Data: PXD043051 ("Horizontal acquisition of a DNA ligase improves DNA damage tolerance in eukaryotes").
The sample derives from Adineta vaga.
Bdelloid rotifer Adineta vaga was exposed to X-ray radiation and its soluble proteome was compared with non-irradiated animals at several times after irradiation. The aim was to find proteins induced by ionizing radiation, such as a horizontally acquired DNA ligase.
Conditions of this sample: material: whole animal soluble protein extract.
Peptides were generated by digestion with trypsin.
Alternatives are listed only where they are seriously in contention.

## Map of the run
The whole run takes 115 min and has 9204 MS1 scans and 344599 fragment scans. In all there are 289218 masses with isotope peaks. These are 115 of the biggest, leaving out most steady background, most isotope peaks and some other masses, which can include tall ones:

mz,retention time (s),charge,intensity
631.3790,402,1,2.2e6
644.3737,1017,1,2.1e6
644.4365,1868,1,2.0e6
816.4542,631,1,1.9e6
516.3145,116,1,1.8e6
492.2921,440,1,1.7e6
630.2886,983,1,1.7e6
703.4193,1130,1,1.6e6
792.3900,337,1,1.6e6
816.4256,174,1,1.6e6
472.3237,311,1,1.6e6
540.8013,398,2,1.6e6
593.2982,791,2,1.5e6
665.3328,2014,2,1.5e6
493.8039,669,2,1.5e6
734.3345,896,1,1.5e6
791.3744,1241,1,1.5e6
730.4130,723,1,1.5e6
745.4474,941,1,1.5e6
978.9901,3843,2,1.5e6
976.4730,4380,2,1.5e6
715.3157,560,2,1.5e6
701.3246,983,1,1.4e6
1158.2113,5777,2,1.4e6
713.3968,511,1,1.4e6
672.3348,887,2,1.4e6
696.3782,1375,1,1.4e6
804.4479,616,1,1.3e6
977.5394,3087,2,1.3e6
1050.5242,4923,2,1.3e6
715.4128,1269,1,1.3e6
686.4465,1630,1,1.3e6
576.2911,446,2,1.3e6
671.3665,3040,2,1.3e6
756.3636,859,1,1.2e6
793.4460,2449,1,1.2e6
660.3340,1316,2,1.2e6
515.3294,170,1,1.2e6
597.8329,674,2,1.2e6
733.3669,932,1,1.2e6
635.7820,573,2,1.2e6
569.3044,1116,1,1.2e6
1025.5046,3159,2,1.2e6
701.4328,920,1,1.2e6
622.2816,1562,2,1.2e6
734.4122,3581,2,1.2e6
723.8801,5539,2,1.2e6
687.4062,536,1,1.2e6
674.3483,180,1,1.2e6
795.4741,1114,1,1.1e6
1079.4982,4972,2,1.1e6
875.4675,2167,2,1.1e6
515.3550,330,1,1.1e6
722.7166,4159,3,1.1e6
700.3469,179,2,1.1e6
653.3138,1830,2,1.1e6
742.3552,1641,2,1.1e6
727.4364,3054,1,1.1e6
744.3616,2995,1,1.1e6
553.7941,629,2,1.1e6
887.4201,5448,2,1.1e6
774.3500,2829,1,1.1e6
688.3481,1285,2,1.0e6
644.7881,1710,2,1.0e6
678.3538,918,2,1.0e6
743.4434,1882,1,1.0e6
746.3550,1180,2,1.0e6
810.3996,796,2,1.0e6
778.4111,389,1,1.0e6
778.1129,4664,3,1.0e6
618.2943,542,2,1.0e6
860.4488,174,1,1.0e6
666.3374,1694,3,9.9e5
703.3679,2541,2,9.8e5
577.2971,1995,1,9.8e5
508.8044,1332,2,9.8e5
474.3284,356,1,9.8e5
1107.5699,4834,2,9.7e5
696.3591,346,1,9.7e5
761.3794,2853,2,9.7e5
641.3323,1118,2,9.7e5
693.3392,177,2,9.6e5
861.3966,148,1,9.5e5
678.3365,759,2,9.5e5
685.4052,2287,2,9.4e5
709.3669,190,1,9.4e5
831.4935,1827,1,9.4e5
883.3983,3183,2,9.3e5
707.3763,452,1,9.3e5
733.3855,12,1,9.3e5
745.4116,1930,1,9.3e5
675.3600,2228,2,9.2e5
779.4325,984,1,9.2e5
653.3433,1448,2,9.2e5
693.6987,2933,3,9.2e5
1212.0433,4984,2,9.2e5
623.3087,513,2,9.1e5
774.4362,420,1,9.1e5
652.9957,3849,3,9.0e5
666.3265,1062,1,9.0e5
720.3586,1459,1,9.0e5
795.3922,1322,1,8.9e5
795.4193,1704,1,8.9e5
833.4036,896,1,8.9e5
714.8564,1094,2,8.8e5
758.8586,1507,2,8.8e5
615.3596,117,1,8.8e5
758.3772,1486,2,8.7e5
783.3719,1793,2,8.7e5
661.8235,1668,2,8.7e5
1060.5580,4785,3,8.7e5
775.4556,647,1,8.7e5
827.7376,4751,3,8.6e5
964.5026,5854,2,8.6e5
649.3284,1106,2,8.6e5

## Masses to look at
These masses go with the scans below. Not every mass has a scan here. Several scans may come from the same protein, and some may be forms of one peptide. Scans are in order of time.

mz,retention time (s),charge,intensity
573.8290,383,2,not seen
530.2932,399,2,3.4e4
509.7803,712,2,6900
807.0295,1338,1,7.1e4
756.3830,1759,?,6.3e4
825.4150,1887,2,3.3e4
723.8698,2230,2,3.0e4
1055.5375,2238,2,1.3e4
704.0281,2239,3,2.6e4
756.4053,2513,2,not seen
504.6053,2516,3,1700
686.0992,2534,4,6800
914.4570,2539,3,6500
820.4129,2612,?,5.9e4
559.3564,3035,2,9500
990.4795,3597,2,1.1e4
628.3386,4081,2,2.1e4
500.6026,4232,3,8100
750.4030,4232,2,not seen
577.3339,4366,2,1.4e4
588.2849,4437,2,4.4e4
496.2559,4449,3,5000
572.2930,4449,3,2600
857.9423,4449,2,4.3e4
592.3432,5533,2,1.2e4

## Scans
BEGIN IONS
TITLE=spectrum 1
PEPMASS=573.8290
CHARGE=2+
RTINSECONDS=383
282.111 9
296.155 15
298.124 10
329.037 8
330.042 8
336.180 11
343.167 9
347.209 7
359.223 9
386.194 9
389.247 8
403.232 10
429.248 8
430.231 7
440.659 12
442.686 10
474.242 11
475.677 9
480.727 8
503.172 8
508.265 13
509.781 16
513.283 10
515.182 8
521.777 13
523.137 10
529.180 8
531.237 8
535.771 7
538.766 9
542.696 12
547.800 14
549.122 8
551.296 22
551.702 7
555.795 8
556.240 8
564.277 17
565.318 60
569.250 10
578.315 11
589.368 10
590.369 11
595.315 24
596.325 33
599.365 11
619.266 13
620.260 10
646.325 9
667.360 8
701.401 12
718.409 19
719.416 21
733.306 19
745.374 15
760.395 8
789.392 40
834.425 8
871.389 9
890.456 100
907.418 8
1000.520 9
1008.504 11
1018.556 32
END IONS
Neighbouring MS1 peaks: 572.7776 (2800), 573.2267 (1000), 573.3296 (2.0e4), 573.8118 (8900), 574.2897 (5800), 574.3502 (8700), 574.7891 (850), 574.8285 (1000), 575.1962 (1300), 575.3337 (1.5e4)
Peak labels: {"389.247": "y3+ +LTR", "589.368": "y5+ +SL", "718.409": "y6+ +E", "890.456": "y8+ +GD", "1018.556": "y9+ +K", "509.781": "y9++", "429.248": "b4+", "565.318": "prec-NH3++"}
Best hit: KKGDESLLTR (likely)
Protein: Coiled-coil domain-containing protein 22 homolog (IZO911_LOCUS11267, A0A818KMA1, Adineta steineri), if the peptide is right

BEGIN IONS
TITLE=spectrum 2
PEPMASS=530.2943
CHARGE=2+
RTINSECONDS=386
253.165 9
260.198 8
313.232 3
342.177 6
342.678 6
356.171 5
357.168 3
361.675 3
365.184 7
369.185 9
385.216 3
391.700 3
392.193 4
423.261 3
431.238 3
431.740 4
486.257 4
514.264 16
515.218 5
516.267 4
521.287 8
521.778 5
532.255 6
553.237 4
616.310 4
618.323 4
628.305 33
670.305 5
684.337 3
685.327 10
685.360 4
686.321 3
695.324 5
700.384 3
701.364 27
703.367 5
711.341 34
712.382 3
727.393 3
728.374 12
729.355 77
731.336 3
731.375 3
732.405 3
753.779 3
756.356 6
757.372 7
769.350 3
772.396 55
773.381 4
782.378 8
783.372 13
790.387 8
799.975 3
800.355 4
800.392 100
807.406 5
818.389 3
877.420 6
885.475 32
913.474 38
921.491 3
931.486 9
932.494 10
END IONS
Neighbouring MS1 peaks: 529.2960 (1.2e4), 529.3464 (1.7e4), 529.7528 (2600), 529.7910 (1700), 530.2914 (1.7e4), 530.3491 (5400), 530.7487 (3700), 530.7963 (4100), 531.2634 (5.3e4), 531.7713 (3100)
Peak labels: {"260.198": "y2+ +LK", "790.387": "y7+", "385.216": "b3+ +IRD", "514.264": "b4+ +E", "628.305": "b5+ +N", "729.355": "b6+ +T", "365.184": "b6++", "800.392": "b7+ +A", "913.474": "b8+ +L", "772.396": "y7-H2O+", "773.381": "y7-NH3+", "253.165": "b2-NH3+", "711.341": "b6-H2O+", "356.171": "b6-H2O++", "782.378": "b7-H2O+", "783.372": "b7-NH3+", "391.700": "b7-H2O++", "392.193": "b7-NH3++", "701.364": "a6+", "885.475": "a8+", "521.287": "prec-H2O++", "521.778": "prec-NH3++"}
Best hit: IRDENTALK (confident)
Protein: Coiled-coil domain-containing protein 22 homolog (IZO911_LOCUS11267, A0A818KMA1, Adineta steineri)

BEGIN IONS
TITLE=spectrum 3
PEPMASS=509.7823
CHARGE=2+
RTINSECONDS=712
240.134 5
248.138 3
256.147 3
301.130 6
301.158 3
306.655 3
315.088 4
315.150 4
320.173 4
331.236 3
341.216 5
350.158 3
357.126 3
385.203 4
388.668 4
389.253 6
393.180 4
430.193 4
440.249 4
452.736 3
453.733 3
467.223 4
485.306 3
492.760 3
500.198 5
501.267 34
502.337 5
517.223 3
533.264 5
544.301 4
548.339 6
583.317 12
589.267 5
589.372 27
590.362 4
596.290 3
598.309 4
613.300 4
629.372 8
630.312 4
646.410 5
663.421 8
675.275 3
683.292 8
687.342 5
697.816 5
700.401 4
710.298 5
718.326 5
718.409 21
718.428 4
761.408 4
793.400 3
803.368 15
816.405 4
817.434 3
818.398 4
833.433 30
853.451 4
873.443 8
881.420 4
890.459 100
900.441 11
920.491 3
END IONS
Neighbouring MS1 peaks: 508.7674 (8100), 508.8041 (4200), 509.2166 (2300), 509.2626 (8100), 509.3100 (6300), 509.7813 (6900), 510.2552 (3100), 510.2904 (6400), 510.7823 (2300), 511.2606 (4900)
Peak labels: {"389.253": "y3+ +LTR", "502.337": "y4+ +L", "589.372": "y5+ +S", "718.409": "y6+ +E", "833.433": "y7+ +D", "890.459": "y8+ +G", "430.193": "b4+", "517.223": "b5+ +S", "630.312": "b6+ +L", "485.306": "y4-NH3+", "700.401": "y6-H2O+", "816.405": "y7-NH3+", "873.443": "y8-NH3+", "500.198": "b5-NH3+", "306.655": "b6-H2O++", "501.267": "prec-NH3++"}
Best hit: KGDESLLTR (confident)
Protein: Coiled-coil domain-containing protein 22 homolog (IZO911_LOCUS11267, A0A818KMA1, Adineta steineri)

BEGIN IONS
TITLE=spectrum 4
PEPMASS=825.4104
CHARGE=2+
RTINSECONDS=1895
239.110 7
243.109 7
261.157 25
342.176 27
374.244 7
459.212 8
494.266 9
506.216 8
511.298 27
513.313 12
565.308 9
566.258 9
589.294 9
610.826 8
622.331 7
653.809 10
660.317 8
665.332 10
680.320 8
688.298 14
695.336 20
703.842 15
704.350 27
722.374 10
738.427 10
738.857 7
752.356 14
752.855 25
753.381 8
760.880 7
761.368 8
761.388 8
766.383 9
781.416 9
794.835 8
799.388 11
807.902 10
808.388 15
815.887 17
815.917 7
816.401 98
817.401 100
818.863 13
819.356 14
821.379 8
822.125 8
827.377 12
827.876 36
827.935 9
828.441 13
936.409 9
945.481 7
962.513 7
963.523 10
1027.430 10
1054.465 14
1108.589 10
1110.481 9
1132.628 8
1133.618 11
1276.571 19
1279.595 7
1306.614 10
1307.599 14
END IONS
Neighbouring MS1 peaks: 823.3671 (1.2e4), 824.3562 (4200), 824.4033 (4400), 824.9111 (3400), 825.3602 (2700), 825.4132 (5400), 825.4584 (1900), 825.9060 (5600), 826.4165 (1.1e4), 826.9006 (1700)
Peak labels: {"261.157": "y2+ +NK", "374.244": "y3+ +L", "511.298": "y4+ +H", "738.427": "y6+ +NI", "962.513": "y8+ +HS", "1132.628": "y10+ +GL", "704.350": "y12++ +C(cam)D", "760.880": "y13++ +L", "688.298": "b6+", "1276.571": "b11+", "695.336": "b12++ +L", "752.356": "b13++ +N", "494.266": "y4-NH3+", "945.481": "y8-NH3+", "816.401": "prec-H2O++", "752.855": "b13++ M+1", "761.388": "y13++ M+1"}
Best hit: ELC(cam)DGLHSNIHLNK (confident)
Protein: a variant or close relative of Innexin (inx, A0A813U2V5, Adineta ricciae)

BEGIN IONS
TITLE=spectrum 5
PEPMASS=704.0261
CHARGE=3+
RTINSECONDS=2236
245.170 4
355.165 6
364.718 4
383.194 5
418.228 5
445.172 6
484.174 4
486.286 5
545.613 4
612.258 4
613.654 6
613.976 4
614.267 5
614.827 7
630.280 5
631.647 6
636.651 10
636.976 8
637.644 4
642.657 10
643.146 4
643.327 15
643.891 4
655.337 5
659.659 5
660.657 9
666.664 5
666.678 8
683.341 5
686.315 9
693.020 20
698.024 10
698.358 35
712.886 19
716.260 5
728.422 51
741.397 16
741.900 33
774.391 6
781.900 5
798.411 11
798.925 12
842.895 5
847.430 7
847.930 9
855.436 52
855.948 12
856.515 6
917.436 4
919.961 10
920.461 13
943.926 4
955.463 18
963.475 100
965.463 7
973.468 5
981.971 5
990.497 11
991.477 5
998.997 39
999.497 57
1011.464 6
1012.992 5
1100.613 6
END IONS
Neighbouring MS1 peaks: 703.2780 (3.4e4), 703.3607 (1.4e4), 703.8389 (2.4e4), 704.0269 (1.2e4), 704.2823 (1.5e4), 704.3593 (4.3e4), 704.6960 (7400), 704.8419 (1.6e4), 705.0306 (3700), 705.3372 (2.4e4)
Peak labels: {"728.422": "y6+", "364.718": "y6++", "856.515": "y7+ +K", "614.827": "y10++ +EEN", "712.886": "y12++ +PV", "741.397": "y13++ +G", "798.411": "y14++ +N", "855.436": "y15++ +N", "919.961": "y16++ +E", "963.475": "y17++ +S", "642.657": "y17+++", "998.997": "y18++ +A", "686.315": "b7+", "1011.464": "b10+ +PVE", "990.497": "y18-NH3++", "383.194": "b4-H2O+", "612.258": "b6-NH3+", "917.436": "b17-NH3++", "973.468": "b18-H2O++", "698.024": "prec-H2O+++", "698.358": "prec-NH3+++", "445.172": "internal SENN", "920.461": "y16++ M+1", "999.497": "y18++ M+1"}
Best hit: IASENNGPVEENKPIEELK (confident)
Protein: Glycylpeptide N-tetradecanoyltransferase (EDS130_LOCUS2090, A0A813PAB0, Adineta ricciae)

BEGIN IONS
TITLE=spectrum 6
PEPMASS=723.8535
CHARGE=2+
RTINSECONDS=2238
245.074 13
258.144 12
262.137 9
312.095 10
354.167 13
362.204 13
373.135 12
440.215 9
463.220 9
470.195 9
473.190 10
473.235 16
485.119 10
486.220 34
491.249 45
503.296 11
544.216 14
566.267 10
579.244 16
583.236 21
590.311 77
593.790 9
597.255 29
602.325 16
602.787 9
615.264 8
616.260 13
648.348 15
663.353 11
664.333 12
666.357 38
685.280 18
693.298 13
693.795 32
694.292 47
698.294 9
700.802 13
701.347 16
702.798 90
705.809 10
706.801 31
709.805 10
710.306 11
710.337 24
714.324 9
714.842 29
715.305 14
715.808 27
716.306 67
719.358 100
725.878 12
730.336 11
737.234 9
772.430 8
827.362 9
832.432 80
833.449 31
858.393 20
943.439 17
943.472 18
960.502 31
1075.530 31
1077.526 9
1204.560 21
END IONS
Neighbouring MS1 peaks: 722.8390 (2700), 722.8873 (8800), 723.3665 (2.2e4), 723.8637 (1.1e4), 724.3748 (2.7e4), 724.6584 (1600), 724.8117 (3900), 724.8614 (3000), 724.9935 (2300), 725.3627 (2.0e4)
Peak labels: {"362.204": "y3+ +SQK", "491.249": "y4+ +E", "590.311": "y5+ +V", "719.358": "y6+ +E", "832.432": "y7+ +I", "960.502": "y8+ +Q", "1075.530": "y9+ +D", "1204.560": "y10+ +E", "602.787": "y10++", "615.264": "b5+", "258.144": "y2-NH3+", "473.235": "y4-H2O+", "701.347": "y6-H2O+", "943.472": "y8-NH3+", "593.790": "y10-H2O++", "354.167": "b3-H2O+", "597.255": "b5-H2O+", "710.337": "b6-H2O+", "714.842": "prec-H2O++", "373.135": "internal EDQ", "486.220": "internal LEDQ"}
Best hit: ELEDQIEVESQK (confident)
Protein: Coiled-coil domain-containing protein 22 homolog (IZO911_LOCUS11267, A0A818KMA1, Adineta steineri)

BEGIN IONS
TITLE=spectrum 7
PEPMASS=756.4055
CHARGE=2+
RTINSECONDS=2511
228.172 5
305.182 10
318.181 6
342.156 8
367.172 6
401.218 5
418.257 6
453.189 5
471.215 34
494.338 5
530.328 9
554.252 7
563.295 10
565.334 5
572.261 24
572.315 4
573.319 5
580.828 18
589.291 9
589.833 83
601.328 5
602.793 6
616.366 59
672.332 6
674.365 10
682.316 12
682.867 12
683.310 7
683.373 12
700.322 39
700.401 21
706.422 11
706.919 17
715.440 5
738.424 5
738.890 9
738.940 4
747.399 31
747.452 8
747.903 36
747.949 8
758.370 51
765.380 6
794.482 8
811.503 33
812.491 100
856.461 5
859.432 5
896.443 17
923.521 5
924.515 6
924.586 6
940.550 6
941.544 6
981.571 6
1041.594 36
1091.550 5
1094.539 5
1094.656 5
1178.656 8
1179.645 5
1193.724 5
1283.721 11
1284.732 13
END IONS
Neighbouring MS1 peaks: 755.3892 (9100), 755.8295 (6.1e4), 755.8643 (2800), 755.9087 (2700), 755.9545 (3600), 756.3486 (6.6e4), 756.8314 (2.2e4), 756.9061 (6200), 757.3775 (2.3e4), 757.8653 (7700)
Peak labels: {"305.182": "y3+ +GTK", "616.366": "y6+ +PTI", "715.440": "y7+ +V", "812.491": "y8+ +P", "940.550": "y9+ +Q", "1041.594": "y10+ +T", "1178.656": "y11+ +H", "589.833": "y11++", "682.867": "y12++ +W", "471.215": "b3+ +FWH", "572.261": "b4+ +T", "700.322": "b5+ +Q", "896.443": "b7+ +PV", "1094.539": "b9+ +PT", "794.482": "y8-H2O+", "923.521": "y9-NH3+", "580.828": "y11-H2O++", "674.365": "y12-NH3++", "554.252": "b4-H2O+", "682.316": "b5-H2O+", "747.399": "prec-H2O++", "747.903": "prec-NH3++", "367.172": "internal HTQ", "565.334": "internal PVPTIG", "683.373": "y12++ M+1"}
Best hit: FWHTQPVPTIGTK (confident)
Protein: Glycylpeptide N-tetradecanoyltransferase (EDS130_LOCUS2090, A0A813PAB0, Adineta ricciae)

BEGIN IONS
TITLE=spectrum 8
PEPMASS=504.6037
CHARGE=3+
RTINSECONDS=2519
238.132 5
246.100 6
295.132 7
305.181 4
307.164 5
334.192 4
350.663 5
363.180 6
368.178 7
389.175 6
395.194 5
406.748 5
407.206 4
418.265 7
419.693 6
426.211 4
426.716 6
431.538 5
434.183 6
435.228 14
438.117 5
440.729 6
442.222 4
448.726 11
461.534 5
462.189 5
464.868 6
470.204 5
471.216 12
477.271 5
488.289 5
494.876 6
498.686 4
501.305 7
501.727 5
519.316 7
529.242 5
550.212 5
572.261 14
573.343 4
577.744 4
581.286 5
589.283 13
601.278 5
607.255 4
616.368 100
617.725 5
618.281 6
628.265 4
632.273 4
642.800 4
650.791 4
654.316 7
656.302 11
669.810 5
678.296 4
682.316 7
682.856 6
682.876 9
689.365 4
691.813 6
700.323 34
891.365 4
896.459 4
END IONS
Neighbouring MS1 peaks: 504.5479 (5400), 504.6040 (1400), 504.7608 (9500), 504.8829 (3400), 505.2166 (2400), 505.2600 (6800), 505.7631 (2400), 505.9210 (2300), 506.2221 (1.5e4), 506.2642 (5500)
The same neutral mass as scan 7, in a different charge state and at about the same time. Recurring here: scan 7's b3+, b4+, b5+, b7+, y3+, y6+ and y12++.
Peak labels: {"305.181": "y3+ +GTK", "418.265": "y4+ +I", "519.316": "y5+ +T", "616.368": "y6+ +P", "406.748": "y8++ +PV", "682.876": "y12++", "471.216": "b3+ +FWH", "572.261": "b4+ +T", "700.323": "b5+ +Q", "350.663": "b5++", "896.459": "b7+ +PV", "448.726": "b7++", "501.305": "y5-H2O+", "682.316": "b5-H2O+"}
Best hit: FWHTQPVPTIGTK (confident)
Protein: Glycylpeptide N-tetradecanoyltransferase (EDS130_LOCUS2090, A0A813PAB0, Adineta ricciae)

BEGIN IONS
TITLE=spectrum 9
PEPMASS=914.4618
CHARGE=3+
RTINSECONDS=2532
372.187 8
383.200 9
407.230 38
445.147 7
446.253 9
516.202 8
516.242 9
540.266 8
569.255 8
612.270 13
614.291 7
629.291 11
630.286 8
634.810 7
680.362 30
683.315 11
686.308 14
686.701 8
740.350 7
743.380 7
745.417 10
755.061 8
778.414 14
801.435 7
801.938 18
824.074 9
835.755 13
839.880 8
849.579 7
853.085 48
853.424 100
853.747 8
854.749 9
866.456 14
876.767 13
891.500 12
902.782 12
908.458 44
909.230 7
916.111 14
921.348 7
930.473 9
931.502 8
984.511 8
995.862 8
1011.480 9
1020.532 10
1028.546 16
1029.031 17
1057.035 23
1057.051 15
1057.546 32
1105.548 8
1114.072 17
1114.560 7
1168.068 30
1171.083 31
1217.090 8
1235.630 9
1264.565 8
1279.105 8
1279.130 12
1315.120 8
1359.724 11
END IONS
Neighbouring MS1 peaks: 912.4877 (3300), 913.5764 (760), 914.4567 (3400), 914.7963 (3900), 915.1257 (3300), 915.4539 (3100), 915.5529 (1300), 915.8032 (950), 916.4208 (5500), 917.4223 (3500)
Relative to scan 5, the neutral mass is about 631.31 Da heavier. Recurring here: that scan's b7+ and b10+. Moved by the same mass, divided by the ion's charge: scan 5's y6+ to 1359.724 (y11+ here), y6++ to 680.362 (y11++ here), y10++ to 930.473 (y15++ here), y12++ to 1028.546 (y17++ here), y13++ to 1057.051 (y18++ here).
Peak labels: {"407.230": "y3+ +PYK", "778.414": "y6+ +KQD", "891.500": "y7+ +L", "446.253": "y7++", "1020.532": "y8+ +E", "1359.724": "y11+ +PIE", "680.362": "y11++", "801.435": "y13++ +NK", "930.473": "y15++ +EE", "1028.546": "y17++ +PV", "1057.051": "y18++ +G", "1114.072": "y19++ +N", "1171.083": "y20++ +N", "824.074": "y21+++ +E", "1279.130": "y22++ +S", "853.085": "y22+++", "876.767": "y23+++ +A", "629.291": "b6+", "686.308": "b7+ +G", "1011.480": "b10+ +PVE", "1168.068": "b21++", "1105.548": "y19-NH3++", "383.200": "b4-H2O+", "612.270": "b6-NH3+", "683.315": "b13-NH3++", "908.458": "prec-H2O+++", "372.187": "internal ENK", "853.424": "y22+++ M+1", "1057.546": "y18++ M+1"}
Best hit: IASENNGPVEENKPIEELKQDPYK (confident)
Protein: Glycylpeptide N-tetradecanoyltransferase (EDS130_LOCUS2090, A0A813PAB0, Adineta ricciae)

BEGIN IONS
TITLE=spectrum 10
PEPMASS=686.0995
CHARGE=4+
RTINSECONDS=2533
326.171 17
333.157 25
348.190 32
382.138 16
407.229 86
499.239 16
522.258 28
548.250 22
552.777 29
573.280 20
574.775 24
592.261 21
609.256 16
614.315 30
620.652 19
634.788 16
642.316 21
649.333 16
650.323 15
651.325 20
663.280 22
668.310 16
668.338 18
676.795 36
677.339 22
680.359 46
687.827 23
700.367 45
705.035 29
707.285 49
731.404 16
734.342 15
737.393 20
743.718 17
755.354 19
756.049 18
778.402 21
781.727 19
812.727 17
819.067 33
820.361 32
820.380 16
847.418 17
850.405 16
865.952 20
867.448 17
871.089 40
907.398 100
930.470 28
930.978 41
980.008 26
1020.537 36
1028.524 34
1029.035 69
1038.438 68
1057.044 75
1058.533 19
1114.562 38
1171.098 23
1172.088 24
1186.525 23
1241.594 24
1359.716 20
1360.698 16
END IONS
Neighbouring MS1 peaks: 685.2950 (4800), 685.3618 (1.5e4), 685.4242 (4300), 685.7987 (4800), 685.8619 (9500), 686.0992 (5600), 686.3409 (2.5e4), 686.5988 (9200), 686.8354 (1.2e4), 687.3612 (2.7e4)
The same neutral mass as scan 9, at another charge and at about the same time. The peaks in common include that scan's y6+, y8+, y11+, y11++, y15++, y17++, y18++ and y20++.
Peak labels: {"407.229": "y3+ +PYK", "522.258": "y4+ +D", "650.323": "y5+ +Q", "778.402": "y6+ +K", "1020.537": "y8+ +EL", "1359.716": "y11+ +PIE", "680.359": "y11++", "865.952": "y14++ +ENK", "930.470": "y15++ +E", "620.652": "y15+++", "980.008": "y16++ +V", "1028.524": "y17++ +P", "1057.044": "y18++ +G", "705.035": "y18+++", "1171.098": "y20++ +NN", "668.310": "b7-H2O+", "326.171": "internal PVE", "930.978": "y15++ M+1"}
Best hit: IASENNGPVEENKPIEELKQDPYK (confident)
Protein: Glycylpeptide N-tetradecanoyltransferase (EDS130_LOCUS2090, A0A813PAB0, Adineta ricciae)

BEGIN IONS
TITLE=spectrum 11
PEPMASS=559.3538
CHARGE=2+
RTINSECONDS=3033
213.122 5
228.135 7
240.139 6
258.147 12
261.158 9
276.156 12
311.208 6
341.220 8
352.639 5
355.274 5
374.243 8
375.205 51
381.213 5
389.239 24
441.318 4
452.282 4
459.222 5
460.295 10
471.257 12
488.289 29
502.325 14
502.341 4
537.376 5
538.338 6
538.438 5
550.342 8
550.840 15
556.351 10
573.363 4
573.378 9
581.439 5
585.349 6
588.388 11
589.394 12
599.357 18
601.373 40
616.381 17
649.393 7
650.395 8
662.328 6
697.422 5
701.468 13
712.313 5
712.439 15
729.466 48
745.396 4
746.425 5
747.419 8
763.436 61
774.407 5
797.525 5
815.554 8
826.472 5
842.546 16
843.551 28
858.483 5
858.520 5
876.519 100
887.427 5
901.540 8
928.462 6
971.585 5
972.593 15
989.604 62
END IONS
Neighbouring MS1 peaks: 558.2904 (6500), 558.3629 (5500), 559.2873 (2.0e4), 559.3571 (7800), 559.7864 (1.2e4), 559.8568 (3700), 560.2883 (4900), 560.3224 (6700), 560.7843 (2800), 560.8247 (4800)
Peak labels: {"276.156": "y2+ +EK", "389.239": "y3+ +I", "502.325": "y4+ +L", "649.393": "y5+ +F", "763.436": "y6+ +N", "876.519": "y7+ +L", "989.604": "y8+ +L", "355.274": "b3+ +KLL", "616.381": "b5+ +NF", "729.466": "b6+ +L", "842.546": "b7+ +I", "971.585": "b8+ +E", "258.147": "y2-H2O+", "452.282": "b4-NH3+", "599.357": "b5-NH3+", "712.439": "b6-NH3+", "588.388": "a5+", "701.468": "a6+", "550.342": "prec-H2O++", "550.840": "prec-NH3++", "228.135": "internal LN", "261.158": "internal FL", "341.220": "internal LLN", "374.243": "internal FLI", "375.205": "internal LNF", "488.289": "internal LLNF"}
Best hit: KLLNFLIEK (confident)
Protein: Coiled-coil domain-containing protein 22 homolog (IZO911_LOCUS11267, A0A818KMA1, Adineta steineri)

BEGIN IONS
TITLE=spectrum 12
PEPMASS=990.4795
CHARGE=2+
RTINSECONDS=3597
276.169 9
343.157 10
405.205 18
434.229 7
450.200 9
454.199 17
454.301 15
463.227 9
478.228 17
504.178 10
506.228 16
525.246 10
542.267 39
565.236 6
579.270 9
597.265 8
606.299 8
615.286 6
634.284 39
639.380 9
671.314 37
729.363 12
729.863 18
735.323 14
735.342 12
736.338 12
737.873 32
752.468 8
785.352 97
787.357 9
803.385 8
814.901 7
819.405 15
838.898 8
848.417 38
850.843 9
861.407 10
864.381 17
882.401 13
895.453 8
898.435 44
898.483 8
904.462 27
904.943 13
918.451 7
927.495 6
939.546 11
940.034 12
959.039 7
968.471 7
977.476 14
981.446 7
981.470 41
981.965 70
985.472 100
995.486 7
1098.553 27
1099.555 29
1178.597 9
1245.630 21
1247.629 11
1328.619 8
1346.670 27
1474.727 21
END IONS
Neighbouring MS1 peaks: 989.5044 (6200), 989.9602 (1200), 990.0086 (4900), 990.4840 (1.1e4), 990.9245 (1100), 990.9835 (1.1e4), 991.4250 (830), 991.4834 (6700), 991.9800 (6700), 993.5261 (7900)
Peak labels: {"276.169": "y2+ +TR", "405.205": "y3+ +E", "542.267": "y4+ +H", "671.314": "y5+ +E", "785.352": "y6+ +N", "898.435": "y7+ +I", "985.472": "y8+ +S", "1098.553": "y9+ +L", "1245.630": "y10+ +F", "1346.670": "y11+ +T", "1474.727": "y12+ +Q", "737.873": "y12++", "819.405": "y13++ +Y", "904.462": "y15++ +IG", "343.157": "b4+", "506.228": "b5+ +Y", "634.284": "b6+ +Q", "735.323": "b7+ +T", "882.401": "b8+ +F", "995.486": "b9+ +L", "525.246": "y4-NH3+", "729.363": "y12-NH3++", "838.898": "y14-H2O++", "895.453": "y15-H2O++", "864.381": "b8-H2O+", "977.476": "b9-H2O+", "478.228": "a5+", "981.470": "prec-H2O++", "981.965": "prec-NH3++", "450.200": "internal GYQT", "729.863": "y12-NH3++ M+1", "1099.555": "y9+ M+1"}
Best hit: GDIGYQTFLSINEHETR (confident)
Protein: a variant or close relative of Coiled-coil domain-containing protein 22 homolog (IZO911_LOCUS11267, A0A818KMA1, Adineta steineri)

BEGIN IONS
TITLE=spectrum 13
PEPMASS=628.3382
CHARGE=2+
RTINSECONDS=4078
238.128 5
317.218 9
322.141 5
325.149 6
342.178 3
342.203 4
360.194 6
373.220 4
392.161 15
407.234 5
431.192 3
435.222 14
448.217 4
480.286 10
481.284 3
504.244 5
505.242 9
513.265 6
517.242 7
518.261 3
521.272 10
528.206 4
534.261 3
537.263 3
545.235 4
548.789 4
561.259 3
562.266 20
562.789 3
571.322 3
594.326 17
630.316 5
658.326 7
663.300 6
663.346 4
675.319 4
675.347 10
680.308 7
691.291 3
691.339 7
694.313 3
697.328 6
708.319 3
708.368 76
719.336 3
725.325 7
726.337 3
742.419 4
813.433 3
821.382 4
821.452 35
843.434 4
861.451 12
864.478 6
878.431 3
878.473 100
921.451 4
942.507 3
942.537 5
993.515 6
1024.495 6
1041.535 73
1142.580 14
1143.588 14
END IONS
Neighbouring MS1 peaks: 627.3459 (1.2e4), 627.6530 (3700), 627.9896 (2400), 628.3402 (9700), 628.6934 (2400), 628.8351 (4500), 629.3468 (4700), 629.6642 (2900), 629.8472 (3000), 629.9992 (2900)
Peak labels: no assignments
Best hit: unassigned

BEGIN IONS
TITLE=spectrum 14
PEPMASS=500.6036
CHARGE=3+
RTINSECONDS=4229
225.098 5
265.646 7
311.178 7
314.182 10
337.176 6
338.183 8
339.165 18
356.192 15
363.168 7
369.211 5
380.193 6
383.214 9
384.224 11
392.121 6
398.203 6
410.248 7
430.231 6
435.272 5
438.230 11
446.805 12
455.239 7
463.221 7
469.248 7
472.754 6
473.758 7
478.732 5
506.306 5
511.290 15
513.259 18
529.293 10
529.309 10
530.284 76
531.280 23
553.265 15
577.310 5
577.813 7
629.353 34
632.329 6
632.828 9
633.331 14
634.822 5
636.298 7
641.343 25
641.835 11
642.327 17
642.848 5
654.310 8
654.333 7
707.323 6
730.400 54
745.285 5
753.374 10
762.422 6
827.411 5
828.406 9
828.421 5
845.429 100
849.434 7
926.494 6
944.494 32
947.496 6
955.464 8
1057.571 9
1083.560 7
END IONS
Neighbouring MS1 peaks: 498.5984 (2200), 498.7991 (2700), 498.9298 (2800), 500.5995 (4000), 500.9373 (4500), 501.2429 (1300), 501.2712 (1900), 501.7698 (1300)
Peak labels: {"383.214": "y3+ +AHR", "530.284": "y4+ +F", "265.646": "y4++", "629.353": "y5+ +V", "730.400": "y6+ +T", "845.429": "y7+ +D", "944.494": "y8+ +V", "472.754": "y8++", "1057.571": "y9+ +I", "529.293": "y9++", "513.259": "y4-NH3+", "827.411": "y7-H2O+", "828.406": "y7-NH3+", "926.494": "y8-H2O+", "577.310": "y10-H2O++", "641.343": "y11-H2O++", "641.835": "y11-NH3++", "753.374": "b7-NH3+", "356.192": "internal QNI", "455.239": "internal VFAH", "463.221": "internal DTVF", "577.813": "y10-H2O++ M+1", "828.421": "y7-H2O+ M+1"}
Best hit: TVQNIVDTVFAHR (confident)
Protein: Innexin (inx, A0A813U2V5, Adineta ricciae)

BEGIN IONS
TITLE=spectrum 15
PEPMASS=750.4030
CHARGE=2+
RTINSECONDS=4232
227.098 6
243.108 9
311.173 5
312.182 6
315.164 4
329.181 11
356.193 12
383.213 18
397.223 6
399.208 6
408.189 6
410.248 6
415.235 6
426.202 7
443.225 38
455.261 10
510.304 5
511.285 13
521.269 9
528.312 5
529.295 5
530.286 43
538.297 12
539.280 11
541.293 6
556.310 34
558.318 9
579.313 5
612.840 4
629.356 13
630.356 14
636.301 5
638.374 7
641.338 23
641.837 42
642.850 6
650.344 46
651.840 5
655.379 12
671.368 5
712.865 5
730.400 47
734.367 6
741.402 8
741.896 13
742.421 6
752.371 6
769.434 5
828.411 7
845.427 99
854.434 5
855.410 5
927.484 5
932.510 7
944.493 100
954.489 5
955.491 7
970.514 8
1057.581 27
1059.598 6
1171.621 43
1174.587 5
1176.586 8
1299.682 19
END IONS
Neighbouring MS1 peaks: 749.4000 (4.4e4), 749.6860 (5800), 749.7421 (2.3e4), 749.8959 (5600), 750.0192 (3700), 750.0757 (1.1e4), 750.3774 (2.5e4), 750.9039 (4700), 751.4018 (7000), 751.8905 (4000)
Same neutral mass as scan 14, in a different charge state and at about the same time. Shared peaks include scan 14's y3+, y4+, y5+, y6+, y7+, y8+, y9+ and y9++.
Peak labels: {"312.182": "y2+ +HR", "383.213": "y3+ +A", "530.286": "y4+ +F", "629.356": "y5+ +V", "730.400": "y6+ +T", "845.427": "y7+ +D", "944.493": "y8+ +V", "1057.581": "y9+ +I", "529.295": "y9++", "1171.621": "y10+ +N", "1299.682": "y11+ +Q", "650.344": "y11++", "329.181": "b3+ +TVQ", "443.225": "b4+ +N", "556.310": "b5+ +I", "655.379": "b6+ +V", "970.514": "b9+ +DTV", "641.338": "y11-H2O++", "641.837": "y11-NH3++", "311.173": "b3-H2O+", "426.202": "b4-NH3+", "538.297": "b5-H2O+", "539.280": "b5-NH3+", "854.434": "b8-NH3+", "528.312": "a5+", "741.402": "prec-H2O++", "741.896": "prec-NH3++", "243.108": "internal QN", "356.193": "internal QNI", "455.261": "internal VQNI"}
Best hit: TVQNIVDTVFAHR (confident)
Protein: Innexin (inx, A0A813U2V5, Adineta ricciae)

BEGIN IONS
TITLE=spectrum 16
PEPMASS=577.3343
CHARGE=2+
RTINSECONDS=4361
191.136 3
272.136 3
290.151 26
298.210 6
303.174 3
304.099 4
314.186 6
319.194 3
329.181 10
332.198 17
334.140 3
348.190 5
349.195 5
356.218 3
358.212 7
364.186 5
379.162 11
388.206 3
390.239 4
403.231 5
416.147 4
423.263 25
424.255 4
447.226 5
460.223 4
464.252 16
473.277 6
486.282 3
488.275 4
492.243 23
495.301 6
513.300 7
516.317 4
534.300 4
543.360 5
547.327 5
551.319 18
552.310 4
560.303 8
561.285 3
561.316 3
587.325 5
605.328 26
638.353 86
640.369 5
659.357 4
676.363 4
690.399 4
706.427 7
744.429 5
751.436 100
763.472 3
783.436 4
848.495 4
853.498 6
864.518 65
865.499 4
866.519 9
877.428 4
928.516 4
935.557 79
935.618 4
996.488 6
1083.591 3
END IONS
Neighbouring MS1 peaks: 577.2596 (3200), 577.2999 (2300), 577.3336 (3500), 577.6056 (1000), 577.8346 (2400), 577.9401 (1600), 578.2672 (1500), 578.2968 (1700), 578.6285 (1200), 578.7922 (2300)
Peak labels: {"423.263": "y3+ +YLK", "551.319": "y4+ +Q", "638.353": "y5+ +S", "751.436": "y6+ +L", "864.518": "y7+ +L", "935.557": "y8+ +A", "290.151": "b3+ +AFA", "403.231": "b4+ +L", "516.317": "b5+ +L", "534.300": "y4-NH3+", "424.255": "y7-NH3++", "272.136": "b3-H2O+", "329.181": "internal LSQ", "332.198": "internal FAL", "379.162": "internal SQY", "492.243": "internal LSQY"}
Best hit: AFALLSQYLK (confident)
Protein: a variant or close relative of Glycylpeptide N-tetradecanoyltransferase (EDS130_LOCUS2090, A0A813PAB0, Adineta ricciae)

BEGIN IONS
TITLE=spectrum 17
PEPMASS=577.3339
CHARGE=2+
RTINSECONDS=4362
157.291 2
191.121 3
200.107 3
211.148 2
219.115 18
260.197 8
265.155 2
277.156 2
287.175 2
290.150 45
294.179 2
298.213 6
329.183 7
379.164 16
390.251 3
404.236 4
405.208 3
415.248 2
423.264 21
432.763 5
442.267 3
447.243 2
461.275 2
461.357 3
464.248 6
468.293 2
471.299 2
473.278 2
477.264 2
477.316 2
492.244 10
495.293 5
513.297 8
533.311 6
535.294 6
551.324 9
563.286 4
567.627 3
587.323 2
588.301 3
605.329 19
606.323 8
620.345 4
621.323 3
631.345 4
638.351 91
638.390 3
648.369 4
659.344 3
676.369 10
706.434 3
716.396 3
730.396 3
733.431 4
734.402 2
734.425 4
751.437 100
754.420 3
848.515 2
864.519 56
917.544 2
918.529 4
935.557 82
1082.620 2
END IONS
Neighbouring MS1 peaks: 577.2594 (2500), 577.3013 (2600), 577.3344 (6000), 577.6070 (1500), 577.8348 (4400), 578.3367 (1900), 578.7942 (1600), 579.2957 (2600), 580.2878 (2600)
The same precursor as scan 16 and at about the same time. Recurring here: that scan's b3+, y3+, y4+, y5+, y6+, y7+ and y8+.
Peak labels: {"260.197": "y2+ +LK", "423.264": "y3+ +Y", "551.324": "y4+ +Q", "638.351": "y5+ +S", "751.437": "y6+ +L", "864.519": "y7+ +L", "432.763": "y7++", "935.557": "y8+ +A", "1082.620": "y9+ +F", "219.115": "b2+ +AF", "290.150": "b3+ +A", "533.311": "y4-H2O+", "620.345": "y5-H2O+", "621.323": "y5-NH3+", "733.431": "y6-H2O+", "734.402": "y6-NH3+", "917.544": "y8-H2O+", "918.529": "y8-NH3+", "191.121": "a2+", "277.156": "internal YL", "298.213": "internal ALL", "329.183": "internal LSQ", "379.164": "internal SQY", "442.267": "internal LLSQ", "492.244": "internal LSQY"}
Best hit: AFALLSQYLK (confident)
Protein: a variant or close relative of Glycylpeptide N-tetradecanoyltransferase (EDS130_LOCUS2090, A0A813PAB0, Adineta ricciae)

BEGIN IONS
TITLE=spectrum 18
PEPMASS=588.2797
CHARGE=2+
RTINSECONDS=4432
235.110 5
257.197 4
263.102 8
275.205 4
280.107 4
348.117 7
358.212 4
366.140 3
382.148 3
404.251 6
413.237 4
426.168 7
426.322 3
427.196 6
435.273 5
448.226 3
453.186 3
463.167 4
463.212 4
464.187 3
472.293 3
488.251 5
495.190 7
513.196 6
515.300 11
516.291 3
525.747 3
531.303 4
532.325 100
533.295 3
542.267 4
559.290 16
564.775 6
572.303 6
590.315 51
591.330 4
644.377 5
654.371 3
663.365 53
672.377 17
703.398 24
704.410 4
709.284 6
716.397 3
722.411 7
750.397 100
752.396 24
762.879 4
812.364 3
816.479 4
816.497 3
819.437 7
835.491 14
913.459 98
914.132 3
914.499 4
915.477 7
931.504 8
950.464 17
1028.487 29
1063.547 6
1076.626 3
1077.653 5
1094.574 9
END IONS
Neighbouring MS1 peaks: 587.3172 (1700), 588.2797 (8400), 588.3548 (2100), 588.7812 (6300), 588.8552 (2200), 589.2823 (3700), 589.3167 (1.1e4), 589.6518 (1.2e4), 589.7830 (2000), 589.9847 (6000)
Peak labels: {"435.273": "y3+ +FLR", "532.325": "y4+ +P", "663.365": "y5+ +M", "750.397": "y6+ +S", "913.459": "y7+ +Y", "1028.487": "y8+ +D", "263.102": "b2+ +FD", "426.168": "b3+ +Y", "513.196": "b4+ +S", "515.300": "y4-NH3+", "448.226": "y7-H2O++", "495.190": "b4-H2O+", "235.110": "a2+", "358.212": "internal PFL"}
Best hit: FDYSMPFLR (confident)
Protein: a variant or close relative of Glycylpeptide N-tetradecanoyltransferase (EDS130_LOCUS2090, A0A813PAB0, Adineta ricciae)

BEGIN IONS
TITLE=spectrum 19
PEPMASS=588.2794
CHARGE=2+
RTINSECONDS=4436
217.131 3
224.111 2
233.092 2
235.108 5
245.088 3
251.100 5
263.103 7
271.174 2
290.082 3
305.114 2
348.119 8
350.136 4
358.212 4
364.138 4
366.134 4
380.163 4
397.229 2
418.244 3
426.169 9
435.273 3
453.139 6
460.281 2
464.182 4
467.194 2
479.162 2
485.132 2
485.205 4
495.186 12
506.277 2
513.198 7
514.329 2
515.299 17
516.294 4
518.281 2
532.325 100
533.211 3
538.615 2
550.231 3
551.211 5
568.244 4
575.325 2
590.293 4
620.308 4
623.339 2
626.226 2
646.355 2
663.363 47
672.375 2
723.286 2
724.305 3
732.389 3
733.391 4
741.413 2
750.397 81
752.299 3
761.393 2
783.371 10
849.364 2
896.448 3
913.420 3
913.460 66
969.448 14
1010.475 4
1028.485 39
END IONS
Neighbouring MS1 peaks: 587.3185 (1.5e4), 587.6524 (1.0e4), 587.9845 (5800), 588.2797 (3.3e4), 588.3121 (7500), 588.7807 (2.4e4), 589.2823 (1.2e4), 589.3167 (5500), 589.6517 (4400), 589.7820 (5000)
The same precursor as scan 18 and at about the same time. Shared peaks include that scan's b3+, b4+, y3+, y4+, y5+, y6+, y7+ and y8+.
Peak labels: {"435.273": "y3+ +FLR", "532.325": "y4+ +P", "663.363": "y5+ +M", "750.397": "y6+ +S", "913.460": "y7+ +Y", "1028.485": "y8+ +D", "263.103": "b2+ +FD", "426.169": "b3+ +Y", "513.198": "b4+ +S", "271.174": "y2-NH3+", "418.244": "y3-NH3+", "515.299": "y4-NH3+", "732.389": "y6-H2O+", "1010.475": "y8-H2O+", "495.186": "b4-H2O+", "626.226": "b5-H2O+", "723.286": "b6-H2O+", "235.108": "a2+", "485.205": "a4+", "233.092": "internal YS-H2O", "251.100": "internal YS", "358.212": "internal PFL"}
Best hit: FDYSMPFLR (confident)
Protein: a variant or close relative of Glycylpeptide N-tetradecanoyltransferase (EDS130_LOCUS2090, A0A813PAB0, Adineta ricciae)

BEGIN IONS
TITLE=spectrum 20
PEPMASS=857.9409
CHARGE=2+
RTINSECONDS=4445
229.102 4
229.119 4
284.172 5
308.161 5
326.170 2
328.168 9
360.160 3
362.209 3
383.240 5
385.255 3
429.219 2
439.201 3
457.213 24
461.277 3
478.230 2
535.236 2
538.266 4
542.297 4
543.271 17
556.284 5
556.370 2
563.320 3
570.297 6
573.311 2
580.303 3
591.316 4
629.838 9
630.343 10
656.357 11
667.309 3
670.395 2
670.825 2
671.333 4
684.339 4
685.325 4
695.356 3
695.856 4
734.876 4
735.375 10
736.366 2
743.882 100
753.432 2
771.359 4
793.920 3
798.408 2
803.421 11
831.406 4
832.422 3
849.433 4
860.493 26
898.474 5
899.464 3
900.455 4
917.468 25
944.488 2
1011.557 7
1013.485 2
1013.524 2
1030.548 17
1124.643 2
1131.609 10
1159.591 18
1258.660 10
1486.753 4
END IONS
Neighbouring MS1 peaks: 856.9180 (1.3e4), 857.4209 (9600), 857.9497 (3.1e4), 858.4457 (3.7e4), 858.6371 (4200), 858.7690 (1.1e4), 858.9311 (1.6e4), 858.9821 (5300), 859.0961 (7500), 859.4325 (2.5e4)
Peak labels: {"284.172": "y2+ +HK", "383.240": "y3+ +V", "543.271": "y4+ +C(cam)", "656.357": "y5+ +L", "803.421": "y6+ +F", "917.468": "y7+ +N", "1030.548": "y8+ +I", "1159.591": "y9+ +E", "580.303": "y9++", "1258.660": "y10+ +V", "629.838": "y10++", "695.356": "y11++ +M", "1486.753": "y12+ +P", "743.882": "y12++", "229.119": "b2+ +EV", "326.170": "b3+ +P", "457.213": "b4+ +M", "556.284": "b5+ +V", "685.325": "b6+ +E", "798.408": "b7+ +I", "1013.524": "y8-NH3+", "734.876": "y12-H2O++", "735.375": "y12-NH3++", "308.161": "b3-H2O+", "439.201": "b4-H2O+", "538.266": "b5-H2O+", "667.309": "b6-H2O+", "429.219": "a4+", "849.433": "prec-NH3++", "229.102": "internal PM", "328.168": "internal VPM", "360.160": "internal MVE", "535.236": "internal NFLC(cam)", "570.297": "internal PMVEI", "684.339": "internal PMVEIN", "630.343": "y10++ M+1", "695.856": "y11++ M+1"}
Best hit: EVPMVEINFLC(cam)VHK (confident)
Protein: a variant or close relative of Glycylpeptide N-tetradecanoyltransferase (EDS130_LOCUS2090, A0A813PAB0, Adineta ricciae)
Another precursor seems to contribute: GVTGYLIINNDGIPIR (2+, m/z 857.98): y3+ 385.255, b5+ 478.230, b6+ 591.316, y8+ 898.474, y9+ 1011.557, y10+ 1124.643

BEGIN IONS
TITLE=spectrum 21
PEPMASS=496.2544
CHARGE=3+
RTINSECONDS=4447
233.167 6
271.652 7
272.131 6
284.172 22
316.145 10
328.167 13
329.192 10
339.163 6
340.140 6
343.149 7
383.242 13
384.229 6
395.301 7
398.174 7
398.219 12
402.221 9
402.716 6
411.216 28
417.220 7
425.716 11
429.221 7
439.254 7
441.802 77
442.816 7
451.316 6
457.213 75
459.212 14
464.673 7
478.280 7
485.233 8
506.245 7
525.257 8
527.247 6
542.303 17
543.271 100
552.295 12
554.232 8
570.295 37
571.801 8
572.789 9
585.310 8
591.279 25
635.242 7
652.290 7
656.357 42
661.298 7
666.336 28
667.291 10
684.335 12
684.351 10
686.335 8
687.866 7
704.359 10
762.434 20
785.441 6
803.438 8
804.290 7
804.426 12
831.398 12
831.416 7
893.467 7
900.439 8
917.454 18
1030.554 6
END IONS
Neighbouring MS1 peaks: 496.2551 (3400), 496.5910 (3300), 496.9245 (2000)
Against scan 20, the neutral mass is about 228.13 Da lighter. The two peak together, so the shorter may have broken off the longer in the ion source. The peaks in common include that scan's y2+, y3+, y4+, y5+, y6+, y7+ and y8+. Shifted by that mass: scan 20's b5+ to 328.167 (b3+ here), b7+ to 570.295 (b5+ here).
Peak labels: {"284.172": "y2+ +HK", "383.242": "y3+ +V", "543.271": "y4+ +C(cam)", "656.357": "y5+ +L", "803.438": "y6+ +F", "402.221": "y6++", "917.454": "y7+ +N", "1030.554": "y8+ +I", "328.167": "b3+ +PMV", "457.213": "b4+ +E", "570.295": "b5+ +I", "684.335": "b6+ +N", "831.416": "b7+ +F", "900.439": "y7-NH3+", "552.295": "b5-H2O+", "666.336": "b6-H2O+", "429.221": "a4+", "542.303": "a5+"}
Best hit: PMVEINFLC(cam)VHK (confident)
Protein: a variant or close relative of Glycylpeptide N-tetradecanoyltransferase (EDS130_LOCUS2090, A0A813PAB0, Adineta ricciae)

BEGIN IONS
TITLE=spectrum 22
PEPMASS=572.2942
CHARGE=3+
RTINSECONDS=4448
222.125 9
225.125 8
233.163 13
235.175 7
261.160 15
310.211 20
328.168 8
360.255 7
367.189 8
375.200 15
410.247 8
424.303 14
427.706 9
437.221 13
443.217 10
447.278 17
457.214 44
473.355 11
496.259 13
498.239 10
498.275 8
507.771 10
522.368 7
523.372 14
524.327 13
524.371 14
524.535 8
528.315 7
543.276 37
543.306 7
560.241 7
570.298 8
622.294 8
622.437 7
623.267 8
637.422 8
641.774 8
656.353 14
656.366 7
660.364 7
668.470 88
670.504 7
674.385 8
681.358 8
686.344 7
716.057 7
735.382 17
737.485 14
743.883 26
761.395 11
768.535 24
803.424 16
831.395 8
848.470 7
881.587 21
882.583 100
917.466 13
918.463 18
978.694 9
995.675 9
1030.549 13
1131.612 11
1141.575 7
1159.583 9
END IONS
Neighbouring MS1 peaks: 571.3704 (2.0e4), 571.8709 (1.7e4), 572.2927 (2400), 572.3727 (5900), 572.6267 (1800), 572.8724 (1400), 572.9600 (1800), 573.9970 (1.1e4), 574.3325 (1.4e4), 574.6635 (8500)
The same neutral mass as scan 20, at another charge and at about the same time. Shared peaks include that scan's b4+, y4+, y5+, y6+, y7+, y8+, y9+ and y12++.
Peak labels: {"543.276": "y4+", "656.353": "y5+ +L", "803.424": "y6+ +F", "917.466": "y7+ +N", "1030.549": "y8+ +I", "1159.583": "y9+ +E", "743.883": "y12++ +PMV", "496.259": "y12+++", "457.214": "b4+", "1141.575": "y9-H2O+", "686.344": "y11-H2O++", "328.168": "internal VPM", "375.200": "internal INF", "570.298": "internal PMVEI"}
Best hit: EVPMVEINFLC(cam)VHK (confident)
Protein: a variant or close relative of Glycylpeptide N-tetradecanoyltransferase (EDS130_LOCUS2090, A0A813PAB0, Adineta ricciae)

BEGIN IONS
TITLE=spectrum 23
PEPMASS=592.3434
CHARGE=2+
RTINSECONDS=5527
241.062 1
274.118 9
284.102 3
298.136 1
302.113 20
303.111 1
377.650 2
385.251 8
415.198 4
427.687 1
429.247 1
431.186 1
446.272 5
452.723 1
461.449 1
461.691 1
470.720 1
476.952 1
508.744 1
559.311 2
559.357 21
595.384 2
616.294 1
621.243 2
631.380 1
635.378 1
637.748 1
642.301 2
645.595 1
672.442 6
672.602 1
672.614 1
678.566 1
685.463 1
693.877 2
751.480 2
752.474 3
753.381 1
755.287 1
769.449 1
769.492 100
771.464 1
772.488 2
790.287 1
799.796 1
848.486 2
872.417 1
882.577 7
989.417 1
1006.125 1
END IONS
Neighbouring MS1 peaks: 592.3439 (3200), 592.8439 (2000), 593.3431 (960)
Peak labels: {"446.272": "y4+", "559.357": "y5+ +I", "672.442": "y6+ +I", "769.492": "y7+ +P", "385.251": "y7++", "882.577": "y8+ +L", "302.113": "b2+ +DW", "415.198": "b3+ +L", "429.247": "y4-NH3+", "751.480": "y7-H2O+", "752.474": "y7-NH3+", "284.102": "b2-H2O+", "274.118": "a2+", "595.384": "internal PIISAL"}
Best hit: DWLPIISALR (probable)
Protein: Innexin (inx, A0A813U2V5, Adineta ricciae)

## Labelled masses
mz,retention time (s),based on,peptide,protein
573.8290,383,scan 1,KKGDESLLTR (uncertain),"Coiled-coil domain-containing protein 22 homolog (A0A818KMA1), if the peptide is right"
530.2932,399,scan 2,IRDENTALK,Coiled-coil domain-containing protein 22 homolog (A0A818KMA1)
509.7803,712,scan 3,KGDESLLTR,Coiled-coil domain-containing protein 22 homolog (A0A818KMA1)
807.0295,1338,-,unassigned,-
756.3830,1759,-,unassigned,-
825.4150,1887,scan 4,ELC(cam)DGLHSNIHLNK,a variant or close relative of inx
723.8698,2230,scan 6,ELEDQIEVESQK,Coiled-coil domain-containing protein 22 homolog (A0A818KMA1)
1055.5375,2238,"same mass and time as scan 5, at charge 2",IASENNGPVEENKPIEELK,Glycylpeptide N-tetradecanoyltransferase (A0A813PAB0)
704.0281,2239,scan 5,IASENNGPVEENKPIEELK,Glycylpeptide N-tetradecanoyltransferase (A0A813PAB0)
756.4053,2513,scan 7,FWHTQPVPTIGTK,Glycylpeptide N-tetradecanoyltransferase (A0A813PAB0)
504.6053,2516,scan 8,FWHTQPVPTIGTK,Glycylpeptide N-tetradecanoyltransferase (A0A813PAB0)
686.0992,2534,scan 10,IASENNGPVEENKPIEELKQDPYK,Glycylpeptide N-tetradecanoyltransferase (A0A813PAB0)
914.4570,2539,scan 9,IASENNGPVEENKPIEELKQDPYK,Glycylpeptide N-tetradecanoyltransferase (A0A813PAB0)
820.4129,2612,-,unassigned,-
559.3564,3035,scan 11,KLLNFLIEK,Coiled-coil domain-containing protein 22 homolog (A0A818KMA1)
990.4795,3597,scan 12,GDIGYQTFLSINEHETR,a variant or close relative of Coiled-coil domain-containing protein 22 homolog (A0A818KMA1)
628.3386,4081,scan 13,unassigned,-
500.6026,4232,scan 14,TVQNIVDTVFAHR,inx
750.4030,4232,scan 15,TVQNIVDTVFAHR,inx
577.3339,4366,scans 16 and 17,AFALLSQYLK,a variant or close relative of Glycylpeptide N-tetradecanoyltransferase (A0A813PAB0)
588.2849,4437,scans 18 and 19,FDYSMPFLR,a variant or close relative of Glycylpeptide N-tetradecanoyltransferase (A0A813PAB0)
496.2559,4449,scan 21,PMVEINFLC(cam)VHK,a variant or close relative of Glycylpeptide N-tetradecanoyltransferase (A0A813PAB0)
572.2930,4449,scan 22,EVPMVEINFLC(cam)VHK,a variant or close relative of Glycylpeptide N-tetradecanoyltransferase (A0A813PAB0)
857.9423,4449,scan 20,EVPMVEINFLC(cam)VHK,a variant or close relative of Glycylpeptide N-tetradecanoyltransferase (A0A813PAB0)
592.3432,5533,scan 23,DWLPIISALR,inx

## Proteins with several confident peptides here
- Scans 2, 3, 6, 11 and 12: 5 peptides of Coiled-coil domain-containing protein 22 homolog (IZO911_LOCUS11267, A0A818KMA1, Adineta steineri) or of its close relatives. Scan 1 may belong here too.
- Scans 4, 14, 15 and 23: 3 peptides of Innexin (inx, A0A813U2V5, Adineta ricciae) or of its close relatives.
- Scans 5, 7, 8, 9, 10, 16, 17, 18, 19, 20, 21 and 22: 7 peptides of Glycylpeptide N-tetradecanoyltransferase (EDS130_LOCUS2090, A0A813PAB0, Adineta ricciae) or of its close relatives.